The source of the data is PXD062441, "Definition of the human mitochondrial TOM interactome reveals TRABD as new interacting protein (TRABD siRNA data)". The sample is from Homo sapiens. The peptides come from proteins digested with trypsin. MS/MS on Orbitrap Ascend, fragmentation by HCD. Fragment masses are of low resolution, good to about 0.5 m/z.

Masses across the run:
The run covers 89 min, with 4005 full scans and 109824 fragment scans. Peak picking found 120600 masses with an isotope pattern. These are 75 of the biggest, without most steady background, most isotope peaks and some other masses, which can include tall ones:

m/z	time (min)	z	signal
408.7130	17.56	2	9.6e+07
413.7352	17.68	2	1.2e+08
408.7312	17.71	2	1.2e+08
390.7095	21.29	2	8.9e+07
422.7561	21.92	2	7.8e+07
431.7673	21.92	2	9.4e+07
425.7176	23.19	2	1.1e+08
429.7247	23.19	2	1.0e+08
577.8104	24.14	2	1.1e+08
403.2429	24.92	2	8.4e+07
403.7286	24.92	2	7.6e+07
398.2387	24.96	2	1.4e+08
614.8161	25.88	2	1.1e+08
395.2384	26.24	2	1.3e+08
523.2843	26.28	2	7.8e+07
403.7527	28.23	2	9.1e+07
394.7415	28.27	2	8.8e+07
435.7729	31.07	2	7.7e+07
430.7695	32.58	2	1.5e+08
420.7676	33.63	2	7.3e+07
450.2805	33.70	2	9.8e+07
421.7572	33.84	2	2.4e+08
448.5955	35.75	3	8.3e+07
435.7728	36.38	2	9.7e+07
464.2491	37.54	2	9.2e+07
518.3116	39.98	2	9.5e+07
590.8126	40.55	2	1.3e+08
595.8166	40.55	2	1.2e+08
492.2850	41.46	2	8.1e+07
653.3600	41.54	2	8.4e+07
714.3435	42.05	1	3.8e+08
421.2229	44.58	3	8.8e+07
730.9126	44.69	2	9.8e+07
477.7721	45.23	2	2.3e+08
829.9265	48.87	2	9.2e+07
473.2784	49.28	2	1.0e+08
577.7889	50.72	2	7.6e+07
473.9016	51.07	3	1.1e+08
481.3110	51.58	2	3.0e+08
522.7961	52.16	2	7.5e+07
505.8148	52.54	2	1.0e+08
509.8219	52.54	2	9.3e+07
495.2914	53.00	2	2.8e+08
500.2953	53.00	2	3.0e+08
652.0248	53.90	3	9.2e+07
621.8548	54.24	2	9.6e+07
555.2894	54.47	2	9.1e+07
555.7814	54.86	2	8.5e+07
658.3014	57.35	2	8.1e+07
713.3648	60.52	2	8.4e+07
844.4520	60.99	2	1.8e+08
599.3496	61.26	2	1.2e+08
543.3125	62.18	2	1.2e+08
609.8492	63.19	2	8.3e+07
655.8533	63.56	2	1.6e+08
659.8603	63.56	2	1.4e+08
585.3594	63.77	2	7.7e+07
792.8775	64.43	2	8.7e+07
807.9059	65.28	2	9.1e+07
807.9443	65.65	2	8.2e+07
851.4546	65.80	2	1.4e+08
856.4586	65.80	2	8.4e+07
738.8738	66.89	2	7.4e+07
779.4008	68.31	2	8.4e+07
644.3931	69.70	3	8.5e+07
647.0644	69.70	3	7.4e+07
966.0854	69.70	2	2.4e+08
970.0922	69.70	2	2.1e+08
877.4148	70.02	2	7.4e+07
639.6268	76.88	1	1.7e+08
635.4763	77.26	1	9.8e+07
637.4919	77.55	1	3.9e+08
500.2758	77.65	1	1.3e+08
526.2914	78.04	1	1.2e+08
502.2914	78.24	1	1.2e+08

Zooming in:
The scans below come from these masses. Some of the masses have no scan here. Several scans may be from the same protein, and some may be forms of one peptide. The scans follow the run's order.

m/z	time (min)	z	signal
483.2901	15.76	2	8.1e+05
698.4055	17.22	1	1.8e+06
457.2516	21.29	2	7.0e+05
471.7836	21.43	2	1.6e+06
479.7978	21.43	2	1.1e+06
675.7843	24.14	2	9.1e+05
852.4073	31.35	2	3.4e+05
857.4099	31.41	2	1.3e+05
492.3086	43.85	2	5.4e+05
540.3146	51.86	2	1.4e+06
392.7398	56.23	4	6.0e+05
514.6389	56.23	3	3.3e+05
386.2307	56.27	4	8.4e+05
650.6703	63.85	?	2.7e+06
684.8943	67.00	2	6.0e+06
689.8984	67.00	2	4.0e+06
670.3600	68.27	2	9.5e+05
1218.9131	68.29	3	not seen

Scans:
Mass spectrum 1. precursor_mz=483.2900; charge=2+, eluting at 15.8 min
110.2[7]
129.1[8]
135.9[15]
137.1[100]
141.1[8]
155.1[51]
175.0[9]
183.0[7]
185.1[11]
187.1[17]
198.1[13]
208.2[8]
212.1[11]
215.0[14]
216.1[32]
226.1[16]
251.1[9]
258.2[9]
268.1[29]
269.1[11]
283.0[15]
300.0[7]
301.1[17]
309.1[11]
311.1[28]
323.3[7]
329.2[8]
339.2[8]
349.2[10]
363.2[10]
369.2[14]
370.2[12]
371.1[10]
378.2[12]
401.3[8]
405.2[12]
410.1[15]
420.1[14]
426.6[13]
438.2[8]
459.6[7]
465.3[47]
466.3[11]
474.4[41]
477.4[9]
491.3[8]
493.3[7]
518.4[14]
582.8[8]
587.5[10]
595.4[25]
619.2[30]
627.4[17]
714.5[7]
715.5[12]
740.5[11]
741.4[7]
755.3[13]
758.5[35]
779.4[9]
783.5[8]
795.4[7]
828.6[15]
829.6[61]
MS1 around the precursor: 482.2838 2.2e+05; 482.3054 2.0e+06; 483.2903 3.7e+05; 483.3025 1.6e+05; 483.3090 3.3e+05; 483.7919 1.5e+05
Call: K[+8.0142]AYGQALAK[+8.0142]
Certainty: confident
Assigned peaks: 135.9 = immonium Y, 137.1 = y1-H2O, 155.1 = y1, 208.2 = b2, 226.1 = y2, 339.2 = y3, 410.1 = y4 or b4-H2O, 474.4 = precursor-H2O^2, 595.4 = y6, 627.4 = b6, 740.5 = b7, 758.5 = y7, 783.5 = a8, 829.6 = y8

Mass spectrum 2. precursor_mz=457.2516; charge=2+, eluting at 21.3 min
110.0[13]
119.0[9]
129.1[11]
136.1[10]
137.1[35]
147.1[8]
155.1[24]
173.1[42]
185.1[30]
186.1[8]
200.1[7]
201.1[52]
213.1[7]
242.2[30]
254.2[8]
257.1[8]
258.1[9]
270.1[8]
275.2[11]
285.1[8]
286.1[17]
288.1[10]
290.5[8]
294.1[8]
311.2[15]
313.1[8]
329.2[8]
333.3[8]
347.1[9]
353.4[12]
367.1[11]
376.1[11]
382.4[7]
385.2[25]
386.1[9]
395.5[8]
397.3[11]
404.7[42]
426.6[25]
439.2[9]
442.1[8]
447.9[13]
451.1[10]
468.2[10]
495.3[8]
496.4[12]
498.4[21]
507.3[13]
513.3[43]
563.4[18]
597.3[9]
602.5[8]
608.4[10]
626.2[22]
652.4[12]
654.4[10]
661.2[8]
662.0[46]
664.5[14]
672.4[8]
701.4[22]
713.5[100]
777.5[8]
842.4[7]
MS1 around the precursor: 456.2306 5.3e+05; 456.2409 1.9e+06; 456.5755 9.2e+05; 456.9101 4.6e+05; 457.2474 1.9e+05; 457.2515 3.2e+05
Call: AESLQVTR[+10.0083]
Certainty: confident
Assigned peaks: 173.1 = a2, 185.1 = y1, 201.1 = b2, 257.1 = y4^2, 270.1 = b3-H2O, 286.1 = y2, 288.1 = b3, 385.2 = y3, 495.3 = y4-H2O, 513.3 = y4, 608.4 = y5-H2O, 713.5 = y6, 842.4 = y7

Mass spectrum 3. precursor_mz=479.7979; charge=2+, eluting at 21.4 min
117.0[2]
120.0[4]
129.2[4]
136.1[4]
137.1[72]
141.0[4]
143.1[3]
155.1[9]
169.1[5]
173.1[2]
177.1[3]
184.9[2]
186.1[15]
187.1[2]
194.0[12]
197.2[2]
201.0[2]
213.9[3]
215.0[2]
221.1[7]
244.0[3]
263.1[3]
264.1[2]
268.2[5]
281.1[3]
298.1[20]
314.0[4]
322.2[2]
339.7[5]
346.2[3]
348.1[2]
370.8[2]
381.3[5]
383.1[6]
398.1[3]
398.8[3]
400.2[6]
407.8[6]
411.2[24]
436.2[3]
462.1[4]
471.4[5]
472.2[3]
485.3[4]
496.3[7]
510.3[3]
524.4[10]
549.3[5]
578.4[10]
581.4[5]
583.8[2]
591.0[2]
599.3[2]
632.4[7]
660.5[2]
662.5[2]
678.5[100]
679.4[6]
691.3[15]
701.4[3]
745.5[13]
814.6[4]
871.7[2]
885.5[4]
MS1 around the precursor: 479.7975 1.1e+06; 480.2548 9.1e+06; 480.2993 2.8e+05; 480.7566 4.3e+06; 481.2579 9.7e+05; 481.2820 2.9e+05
Call: SGK[+8.0142]PAELLK[+8.0142]
Certainty: confident
Assigned peaks: 117.0 = a2, 137.1 = y1-H2O, 155.1 = y1, 263.1 = b3-H2O, 268.2 = y2, 281.1 = b3, 381.3 = y3, 510.3 = y4, 578.4 = b6, 581.4 = y5, 660.5 = y6-H2O, 678.5 = y6, 679.4 = y6 iso1, 691.3 = b7, 814.6 = y7

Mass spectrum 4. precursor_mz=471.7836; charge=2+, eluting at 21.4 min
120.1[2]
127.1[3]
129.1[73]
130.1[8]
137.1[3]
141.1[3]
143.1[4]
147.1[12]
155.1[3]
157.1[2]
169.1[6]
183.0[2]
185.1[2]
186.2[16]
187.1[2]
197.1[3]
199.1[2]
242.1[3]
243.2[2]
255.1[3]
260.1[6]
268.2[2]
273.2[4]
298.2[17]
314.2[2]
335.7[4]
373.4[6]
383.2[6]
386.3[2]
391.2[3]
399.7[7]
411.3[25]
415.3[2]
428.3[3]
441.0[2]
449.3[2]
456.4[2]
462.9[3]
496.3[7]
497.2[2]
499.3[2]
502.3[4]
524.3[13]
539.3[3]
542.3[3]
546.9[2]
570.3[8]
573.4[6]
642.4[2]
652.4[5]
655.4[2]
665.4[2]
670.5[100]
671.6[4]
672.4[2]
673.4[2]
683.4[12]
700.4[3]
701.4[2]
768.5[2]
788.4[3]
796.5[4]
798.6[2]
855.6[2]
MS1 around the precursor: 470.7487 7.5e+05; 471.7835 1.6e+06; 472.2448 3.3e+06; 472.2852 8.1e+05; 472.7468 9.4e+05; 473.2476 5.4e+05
Call: SGKPAELLK
Certainty: confident
Assigned peaks: 127.1 = b2-H2O, 129.1 = y1-H2O, 147.1 = y1, 255.1 = b3-H2O, 260.1 = y2, 273.2 = b3, 373.4 = y3, 428.3 = y8^2, 462.9 = precursor-H2O^2, 502.3 = y4, 542.3 = a6, 570.3 = b6, 573.4 = y5, 652.4 = y6-H2O, 665.4 = b7-H2O, 670.5 = y6, 671.6 = y6 iso1, 683.4 = b7, 796.5 = b8, 798.6 = y7

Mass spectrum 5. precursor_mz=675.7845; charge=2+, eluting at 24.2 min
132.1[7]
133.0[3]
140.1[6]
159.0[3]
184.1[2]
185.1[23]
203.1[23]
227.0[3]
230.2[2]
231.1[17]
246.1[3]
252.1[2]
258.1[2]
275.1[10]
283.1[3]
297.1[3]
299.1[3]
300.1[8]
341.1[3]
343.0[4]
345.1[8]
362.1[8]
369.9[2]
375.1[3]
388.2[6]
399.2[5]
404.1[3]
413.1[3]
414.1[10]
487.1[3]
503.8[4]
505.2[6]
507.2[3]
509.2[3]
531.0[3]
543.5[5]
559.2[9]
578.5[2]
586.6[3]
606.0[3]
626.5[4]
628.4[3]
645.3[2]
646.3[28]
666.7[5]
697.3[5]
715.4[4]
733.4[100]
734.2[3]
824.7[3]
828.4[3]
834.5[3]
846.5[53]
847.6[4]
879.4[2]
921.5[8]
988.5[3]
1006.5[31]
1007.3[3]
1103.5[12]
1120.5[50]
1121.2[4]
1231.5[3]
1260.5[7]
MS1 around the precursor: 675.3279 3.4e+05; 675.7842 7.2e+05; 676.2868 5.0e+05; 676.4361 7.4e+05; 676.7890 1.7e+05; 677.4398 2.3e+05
Call: TENC[+57.0215]LSSC[+57.0215]VDR[+10.0083]
Certainty: confident
Assigned peaks: 185.1 = y1, 203.1 = a2, 231.1 = b2, 283.1 = y2-NH3, 300.1 = y2, 345.1 = b3, 399.2 = y3, 487.1 = b4-H2O, 503.8 = y8^2, 505.2 = b4, 559.2 = y4, 646.3 = y5, 666.7 = precursor-H2O^2, 733.4 = y6, 734.2 = y6 iso1, 828.4 = y7-H2O, 846.5 = y7, 847.6 = y7 iso1, 988.5 = y8-H2O, 1006.5 = y8, 1103.5 = y9-NH3, 1120.5 = y9, 1231.5 = y10-H2O

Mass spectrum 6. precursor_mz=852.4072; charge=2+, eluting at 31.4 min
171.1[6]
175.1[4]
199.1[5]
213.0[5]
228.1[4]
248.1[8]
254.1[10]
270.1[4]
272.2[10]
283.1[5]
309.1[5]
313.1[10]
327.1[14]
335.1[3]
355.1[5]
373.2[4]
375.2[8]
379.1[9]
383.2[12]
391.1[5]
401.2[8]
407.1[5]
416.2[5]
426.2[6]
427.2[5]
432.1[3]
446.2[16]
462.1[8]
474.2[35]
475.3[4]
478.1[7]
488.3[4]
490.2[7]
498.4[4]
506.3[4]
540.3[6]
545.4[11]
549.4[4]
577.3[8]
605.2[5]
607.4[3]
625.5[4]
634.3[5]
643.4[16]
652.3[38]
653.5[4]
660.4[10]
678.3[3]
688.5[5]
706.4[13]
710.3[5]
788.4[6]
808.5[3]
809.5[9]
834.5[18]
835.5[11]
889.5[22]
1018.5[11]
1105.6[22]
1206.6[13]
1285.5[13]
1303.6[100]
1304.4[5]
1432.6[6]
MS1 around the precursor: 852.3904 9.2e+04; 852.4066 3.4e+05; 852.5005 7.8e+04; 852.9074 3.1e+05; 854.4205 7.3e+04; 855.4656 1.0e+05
Call: LGTEPTSETQDELQR
Certainty: confident
Assigned peaks: 171.1 = b2, 175.1 = y1, 254.1 = b3-H2O, 272.2 = b3, 373.2 = a4, 383.2 = b4-H2O, 401.2 = b4, 416.2 = y3, 498.4 = b5, 545.4 = y4, 643.4 = y5-NH3 or y11-H2O^2, 652.3 = y11^2, 660.4 = y5, 788.4 = y6, 889.5 = y7, 1018.5 = y8, 1105.6 = y9, 1206.6 = y10, 1303.6 = y11, 1304.4 = y11 iso1, 1432.6 = y12

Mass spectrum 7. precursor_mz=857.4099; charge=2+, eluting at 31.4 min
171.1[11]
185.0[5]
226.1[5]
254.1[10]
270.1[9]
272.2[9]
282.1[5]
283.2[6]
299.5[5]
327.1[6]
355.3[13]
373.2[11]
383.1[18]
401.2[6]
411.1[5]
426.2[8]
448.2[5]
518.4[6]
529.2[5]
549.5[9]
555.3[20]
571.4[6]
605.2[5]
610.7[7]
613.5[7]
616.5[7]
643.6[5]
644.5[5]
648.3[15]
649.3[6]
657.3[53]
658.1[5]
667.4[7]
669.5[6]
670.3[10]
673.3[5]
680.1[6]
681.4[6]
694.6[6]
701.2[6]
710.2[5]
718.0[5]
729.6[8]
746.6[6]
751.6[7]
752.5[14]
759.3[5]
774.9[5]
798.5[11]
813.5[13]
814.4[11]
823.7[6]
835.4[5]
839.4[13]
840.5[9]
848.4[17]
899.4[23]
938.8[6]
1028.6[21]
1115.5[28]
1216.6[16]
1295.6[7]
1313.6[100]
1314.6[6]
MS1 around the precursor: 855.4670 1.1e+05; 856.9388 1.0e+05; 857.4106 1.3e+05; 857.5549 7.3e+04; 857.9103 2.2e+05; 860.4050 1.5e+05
Compared with scan 6, the neutral mass is about 10.01 Da heavier. Shared peaks include scan 6's b2, b3 and b4. Shifted by that mass: that scan's y1 to 185.0, y3 to 426.2, y4 to 555.3, y5 to 670.3, y6 to 798.5.
Call: LGTEPTSETQDELQR[+10.0083]
Certainty: confident
Assigned peaks: 171.1 = b2, 185.0 = y1, 254.1 = b3-H2O, 272.2 = b3, 373.2 = a4, 383.1 = b4-H2O, 401.2 = b4, 426.2 = y3, 549.5 = y9-H2O^2, 555.3 = y4, 571.4 = a6, 657.3 = y11^2, 670.3 = y5, 798.5 = y6, 848.4 = precursor-H2O^2, 899.4 = y7, 1028.6 = y8, 1115.5 = y9, 1216.6 = y10, 1295.6 = y11-H2O, 1313.6 = y11, 1314.6 = y11 iso1

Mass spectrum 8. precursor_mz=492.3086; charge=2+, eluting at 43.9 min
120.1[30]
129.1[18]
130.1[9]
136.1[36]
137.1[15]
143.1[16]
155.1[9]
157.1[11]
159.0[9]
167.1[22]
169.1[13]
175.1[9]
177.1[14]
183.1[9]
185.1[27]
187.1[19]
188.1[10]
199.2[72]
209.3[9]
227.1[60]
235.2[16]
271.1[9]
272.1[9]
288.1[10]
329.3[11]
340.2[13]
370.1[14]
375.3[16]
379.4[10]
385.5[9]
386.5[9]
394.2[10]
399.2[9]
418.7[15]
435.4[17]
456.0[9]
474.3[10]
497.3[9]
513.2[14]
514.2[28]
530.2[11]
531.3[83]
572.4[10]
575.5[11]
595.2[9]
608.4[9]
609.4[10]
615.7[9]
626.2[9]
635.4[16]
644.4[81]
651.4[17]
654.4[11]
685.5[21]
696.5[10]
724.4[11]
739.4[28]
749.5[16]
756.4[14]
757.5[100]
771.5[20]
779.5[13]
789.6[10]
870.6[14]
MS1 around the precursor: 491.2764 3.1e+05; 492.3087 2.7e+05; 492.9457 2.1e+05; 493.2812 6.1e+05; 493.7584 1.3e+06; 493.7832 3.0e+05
Call: LLIIGTTSR[+10.0083]
Certainty: confident
Assigned peaks: 167.1 = y1-H2O, 185.1 = y1, 199.2 = a2, 227.1 = b2, 340.2 = b3, 379.4 = y7^2, 435.4 = b4-H2O, 474.3 = y4, 514.2 = y5-NH3, 531.3 = y5, 644.4 = y6, 739.4 = y7-H2O, 757.5 = y7, 870.6 = y8

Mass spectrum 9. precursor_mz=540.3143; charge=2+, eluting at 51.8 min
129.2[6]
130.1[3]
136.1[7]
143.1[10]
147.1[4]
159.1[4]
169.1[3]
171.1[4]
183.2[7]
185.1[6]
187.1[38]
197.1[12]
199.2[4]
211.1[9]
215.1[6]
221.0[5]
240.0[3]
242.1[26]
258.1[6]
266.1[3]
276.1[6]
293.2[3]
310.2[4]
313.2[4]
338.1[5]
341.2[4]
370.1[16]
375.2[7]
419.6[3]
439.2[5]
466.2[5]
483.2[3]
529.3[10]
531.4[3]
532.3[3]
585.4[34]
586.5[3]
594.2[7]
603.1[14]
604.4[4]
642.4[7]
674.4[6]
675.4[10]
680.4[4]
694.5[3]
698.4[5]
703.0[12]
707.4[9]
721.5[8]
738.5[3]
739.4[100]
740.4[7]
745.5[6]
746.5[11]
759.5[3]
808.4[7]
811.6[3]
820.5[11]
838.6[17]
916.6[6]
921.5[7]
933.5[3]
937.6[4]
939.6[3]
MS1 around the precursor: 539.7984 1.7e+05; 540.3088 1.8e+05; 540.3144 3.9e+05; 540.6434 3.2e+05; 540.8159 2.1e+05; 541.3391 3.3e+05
Call: AAVVPLGTWR[+10.0083]
Certainty: confident
Assigned peaks: 143.1 = b2, 159.1 = immonium W, 185.1 = y1, 242.1 = b3, 341.2 = b4, 370.1 = y6^2, 529.3 = y4, 642.4 = y5, 721.5 = y6-H2O, 739.4 = y6, 740.4 = y6 iso1, 820.5 = y7-H2O, 838.6 = y7, 937.6 = y8

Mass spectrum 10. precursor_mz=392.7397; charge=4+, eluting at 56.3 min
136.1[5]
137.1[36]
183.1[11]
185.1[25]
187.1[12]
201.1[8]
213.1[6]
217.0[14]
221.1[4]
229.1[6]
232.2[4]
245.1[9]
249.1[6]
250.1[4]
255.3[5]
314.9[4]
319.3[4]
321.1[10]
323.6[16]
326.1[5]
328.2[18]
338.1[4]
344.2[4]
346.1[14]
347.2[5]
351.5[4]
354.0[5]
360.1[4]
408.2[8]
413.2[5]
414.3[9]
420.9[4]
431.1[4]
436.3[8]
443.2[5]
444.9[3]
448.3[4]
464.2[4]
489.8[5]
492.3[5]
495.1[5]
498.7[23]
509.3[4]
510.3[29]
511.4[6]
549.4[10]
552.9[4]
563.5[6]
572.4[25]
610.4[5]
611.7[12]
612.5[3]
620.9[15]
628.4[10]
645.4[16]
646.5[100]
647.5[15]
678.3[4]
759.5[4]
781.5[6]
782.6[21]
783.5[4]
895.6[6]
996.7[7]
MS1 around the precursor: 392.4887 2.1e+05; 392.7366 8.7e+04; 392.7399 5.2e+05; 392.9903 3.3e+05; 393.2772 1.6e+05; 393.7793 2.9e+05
Call: VLDPFTIK[+8.0142]PLDR[+10.0083]K[+8.0142]
Certainty: confident
Assigned peaks: 137.1 = y1-H2O, 213.1 = b2, 321.1 = y2, 328.2 = b3, 414.3 = y10^3, 436.3 = y3, 448.3 = y7^2, 498.7 = y8^2, 510.3 = b9^2, 549.4 = y4, 572.4 = b5 or y9^2, 620.9 = y10^2, 628.4 = y5-H2O, 645.4 = a6, 646.5 = y5, 647.5 = y5 iso1, 782.6 = y6, 783.5 = y6 iso1, 895.6 = y7, 996.7 = y8

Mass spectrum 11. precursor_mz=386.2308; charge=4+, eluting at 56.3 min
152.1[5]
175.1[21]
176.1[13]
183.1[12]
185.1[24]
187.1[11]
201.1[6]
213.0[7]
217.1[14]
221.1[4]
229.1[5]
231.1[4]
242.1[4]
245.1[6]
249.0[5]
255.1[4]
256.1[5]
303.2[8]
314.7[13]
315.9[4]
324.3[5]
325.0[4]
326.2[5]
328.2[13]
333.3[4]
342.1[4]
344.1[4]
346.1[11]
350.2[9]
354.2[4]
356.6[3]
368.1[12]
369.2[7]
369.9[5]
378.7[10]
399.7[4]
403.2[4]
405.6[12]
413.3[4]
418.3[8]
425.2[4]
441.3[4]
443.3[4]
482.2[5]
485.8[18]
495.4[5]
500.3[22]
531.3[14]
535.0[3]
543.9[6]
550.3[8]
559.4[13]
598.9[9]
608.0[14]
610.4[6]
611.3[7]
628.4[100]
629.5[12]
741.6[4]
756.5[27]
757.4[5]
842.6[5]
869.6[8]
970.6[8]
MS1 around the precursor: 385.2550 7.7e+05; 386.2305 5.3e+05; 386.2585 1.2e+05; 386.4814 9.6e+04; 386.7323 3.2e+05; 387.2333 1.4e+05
Relative to scan 10, this peptide measures about 26.04 Da lighter. Shared peaks include scan 10's b3. Shifted by that mass, divided by the ion's charge: scan 10's y6 to 756.5, y7 to 869.6, y8 to 970.6, y8^2 to 485.8, y10^2 to 608.0.
Call: VLDPFTIKPLDRK
Certainty: confident
Assigned peaks: 152.1 = y2^2, 185.1 = a2, 303.2 = y2, 314.7 = y5^2, 328.2 = b3, 378.7 = y6^2, 405.6 = y10^3, 418.3 = y3, 425.2 = b4, 485.8 = y8^2, 531.3 = y4, 550.3 = y9-H2O^2, 559.4 = y9^2, 598.9 = y10-H2O^2, 608.0 = y10^2, 610.4 = y5-H2O, 628.4 = y5, 629.5 = y5 iso1, 756.5 = y6, 757.4 = y6 iso1, 869.6 = y7, 970.6 = y8

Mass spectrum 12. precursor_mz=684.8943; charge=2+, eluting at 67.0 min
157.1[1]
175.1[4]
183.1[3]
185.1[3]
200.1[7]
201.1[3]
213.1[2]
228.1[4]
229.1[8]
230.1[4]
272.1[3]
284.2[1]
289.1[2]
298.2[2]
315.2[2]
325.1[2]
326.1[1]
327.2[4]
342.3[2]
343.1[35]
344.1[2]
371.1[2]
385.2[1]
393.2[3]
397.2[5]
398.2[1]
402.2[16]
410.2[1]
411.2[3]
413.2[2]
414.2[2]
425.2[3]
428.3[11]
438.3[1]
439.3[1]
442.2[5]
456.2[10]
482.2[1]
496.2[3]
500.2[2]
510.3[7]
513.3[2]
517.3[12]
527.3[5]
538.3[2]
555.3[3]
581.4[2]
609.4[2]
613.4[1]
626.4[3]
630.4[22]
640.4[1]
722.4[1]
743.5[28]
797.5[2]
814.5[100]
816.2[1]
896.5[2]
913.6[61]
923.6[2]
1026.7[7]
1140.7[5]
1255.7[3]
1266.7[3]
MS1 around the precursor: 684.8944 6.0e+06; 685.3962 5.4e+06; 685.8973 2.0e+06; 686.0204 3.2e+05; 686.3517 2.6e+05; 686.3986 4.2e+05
Call: LDNLVAILDINR
Certainty: confident
Assigned peaks: 175.1 = y1, 229.1 = b2, 272.1 = y2-NH3, 289.1 = y2, 315.2 = a3, 325.1 = b3-H2O, 343.1 = b3, 402.2 = y3, 428.3 = a4, 438.3 = b4-H2O, 456.2 = b4, 517.3 = y4, 527.3 = a5, 538.3 = b5-NH3, 555.3 = b5, 609.4 = b6-NH3, 626.4 = b6, 630.4 = y5, 743.5 = y6, 797.5 = y7-NH3, 814.5 = y7, 913.6 = y8, 1026.7 = y9, 1140.7 = y10, 1255.7 = y11

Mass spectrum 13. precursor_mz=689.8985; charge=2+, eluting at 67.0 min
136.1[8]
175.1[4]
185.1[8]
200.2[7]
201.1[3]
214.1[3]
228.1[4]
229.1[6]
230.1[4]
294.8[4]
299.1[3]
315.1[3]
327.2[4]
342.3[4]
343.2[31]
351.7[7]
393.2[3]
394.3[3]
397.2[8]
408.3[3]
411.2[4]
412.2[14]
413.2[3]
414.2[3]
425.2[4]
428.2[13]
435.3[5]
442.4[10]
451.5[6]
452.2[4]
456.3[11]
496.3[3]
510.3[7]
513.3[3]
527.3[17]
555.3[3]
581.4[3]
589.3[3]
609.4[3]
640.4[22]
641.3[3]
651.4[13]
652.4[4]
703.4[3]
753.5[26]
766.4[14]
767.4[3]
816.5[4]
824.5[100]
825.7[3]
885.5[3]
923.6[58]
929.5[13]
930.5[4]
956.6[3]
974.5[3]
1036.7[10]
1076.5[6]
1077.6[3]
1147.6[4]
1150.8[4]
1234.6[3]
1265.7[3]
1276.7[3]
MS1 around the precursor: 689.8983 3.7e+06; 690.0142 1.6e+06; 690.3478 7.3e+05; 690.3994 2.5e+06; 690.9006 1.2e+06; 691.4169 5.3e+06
Against scan 12, this peptide measures about 10.01 Da heavier. The peaks in common include scan 12's b2, b3, b4 and b5. Shifted by that mass: that scan's y1 to 185.1, y2 to 299.1, y3 to 412.2, y4 to 527.3, y5 to 640.4.
Call: LDNLVAILDINR[+10.0083]
Certainty: confident
Assigned peaks: 185.1 = y1, 229.1 = b2, 299.1 = y2, 315.1 = a3, 343.2 = b3, 394.3 = y3-H2O, 412.2 = y3, 413.2 = y3 iso1, 428.2 = a4, 456.3 = b4, 510.3 = y4-NH3, 527.3 = y4, 555.3 = b5, 609.4 = b6-NH3, 640.4 = y5, 641.3 = y5 iso1, 753.5 = y6, 824.5 = y7, 825.7 = y7 iso1, 923.6 = y8, 1036.7 = y9, 1150.8 = y10, 1265.7 = y11

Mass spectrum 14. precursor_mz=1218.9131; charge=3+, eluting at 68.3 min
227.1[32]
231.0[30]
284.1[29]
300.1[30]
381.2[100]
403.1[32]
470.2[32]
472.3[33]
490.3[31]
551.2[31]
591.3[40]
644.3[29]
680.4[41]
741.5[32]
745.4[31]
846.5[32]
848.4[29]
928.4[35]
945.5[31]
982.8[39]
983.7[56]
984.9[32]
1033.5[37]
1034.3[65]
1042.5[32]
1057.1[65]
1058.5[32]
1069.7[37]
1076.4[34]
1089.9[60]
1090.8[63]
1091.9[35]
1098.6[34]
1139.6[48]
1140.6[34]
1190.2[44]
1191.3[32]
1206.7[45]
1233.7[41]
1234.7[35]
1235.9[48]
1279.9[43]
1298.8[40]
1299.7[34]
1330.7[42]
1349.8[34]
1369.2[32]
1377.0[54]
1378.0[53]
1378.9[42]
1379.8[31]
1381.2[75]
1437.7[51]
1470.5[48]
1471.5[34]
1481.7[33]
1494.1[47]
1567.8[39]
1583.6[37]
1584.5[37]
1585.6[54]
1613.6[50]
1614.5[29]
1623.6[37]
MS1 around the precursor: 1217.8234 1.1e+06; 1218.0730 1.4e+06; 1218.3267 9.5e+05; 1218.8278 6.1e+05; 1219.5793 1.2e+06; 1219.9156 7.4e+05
Call: C[+57.0215]SEGSFLLTTFPR[+10.0083]PVTVEPMDQLDDEEGLPEK[+8.0142]
Certainty: probable
Assigned peaks: 284.1 = y2, 381.2 = y3, 551.2 = y5, 680.4 = y6, 1206.7 = y21^2, 1279.9 = y22^2, 1330.7 = y23^2, 1381.2 = y24^2, 1437.7 = y25^2, 1494.1 = y26^2, 1567.8 = y27^2, 1623.6 = y14

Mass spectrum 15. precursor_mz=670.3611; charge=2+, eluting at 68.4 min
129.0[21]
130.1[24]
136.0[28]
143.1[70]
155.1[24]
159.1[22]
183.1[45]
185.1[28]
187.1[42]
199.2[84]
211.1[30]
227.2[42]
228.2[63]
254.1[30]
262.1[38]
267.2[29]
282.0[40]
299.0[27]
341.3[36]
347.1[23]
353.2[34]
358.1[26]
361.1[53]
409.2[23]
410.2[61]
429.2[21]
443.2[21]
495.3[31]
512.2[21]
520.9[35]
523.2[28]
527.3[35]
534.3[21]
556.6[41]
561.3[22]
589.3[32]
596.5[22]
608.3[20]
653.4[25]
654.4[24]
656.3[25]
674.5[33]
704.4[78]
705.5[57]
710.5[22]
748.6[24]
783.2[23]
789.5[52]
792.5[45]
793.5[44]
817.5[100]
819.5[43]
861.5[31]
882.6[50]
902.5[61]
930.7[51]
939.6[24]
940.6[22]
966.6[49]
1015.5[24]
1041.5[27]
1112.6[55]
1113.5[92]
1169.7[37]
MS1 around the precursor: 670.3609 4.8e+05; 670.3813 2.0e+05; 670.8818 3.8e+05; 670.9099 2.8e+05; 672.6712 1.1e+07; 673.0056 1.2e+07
Call: LIFFYEWSVK[+8.0142]
Certainty: confident
Assigned peaks: 136.0 = immonium Y, 155.1 = y1, 159.1 = immonium W, 199.2 = a2, 227.2 = b2, 254.1 = y2, 341.3 = y3, 410.2 = y6^2, 527.3 = y4, 656.3 = y5, 819.5 = y6, 966.6 = y7, 1113.5 = y8

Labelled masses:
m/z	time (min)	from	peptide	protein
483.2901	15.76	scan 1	K[+8.0142]AYGQALAK[+8.0142]	TKT
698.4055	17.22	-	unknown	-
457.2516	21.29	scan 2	AESLQVTR[+10.0083]	NSF
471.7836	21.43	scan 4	SGKPAELLK	TKT
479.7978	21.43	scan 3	SGK[+8.0142]PAELLK[+8.0142]	TKT
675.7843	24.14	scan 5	TENC[+57.0215]LSSC[+57.0215]VDR[+10.0083]	TIMM8B
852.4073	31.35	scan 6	LGTEPTSETQDELQR	NVL
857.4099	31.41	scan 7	LGTEPTSETQDELQR[+10.0083]	NVL
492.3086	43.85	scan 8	LLIIGTTSR[+10.0083]	NSF
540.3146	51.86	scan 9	AAVVPLGTWR[+10.0083]	EBP
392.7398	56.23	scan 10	VLDPFTIK[+8.0142]PLDR[+10.0083]K[+8.0142]	TKT
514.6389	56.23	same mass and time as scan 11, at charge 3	VLDPFTIKPLDRK	TKT
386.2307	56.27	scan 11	VLDPFTIKPLDRK	TKT
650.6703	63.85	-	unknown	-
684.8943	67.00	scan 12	LDNLVAILDINR	TKT
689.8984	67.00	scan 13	LDNLVAILDINR[+10.0083]	TKT
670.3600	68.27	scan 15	LIFFYEWSVK[+8.0142]	AHSA1
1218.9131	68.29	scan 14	C[+57.0215]SEGSFLLTTFPR[+10.0083]PVTVEPMDQLDDEEGLPEK[+8.0142]	NONO

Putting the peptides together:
- Scans 1, 3, 4, 10, 11, 12 and 13: 4 peptides of Transketolase (TKT, P29401). These scans cover residues 175-186, 319-327, 531-543 and 595-603 of its 623 residues.
- Scans 2 and 8: 2 peptides of Vesicle-fusing ATPase (NSF, P46459). These scans cover residues 470-477 and 640-648 of its 744 residues.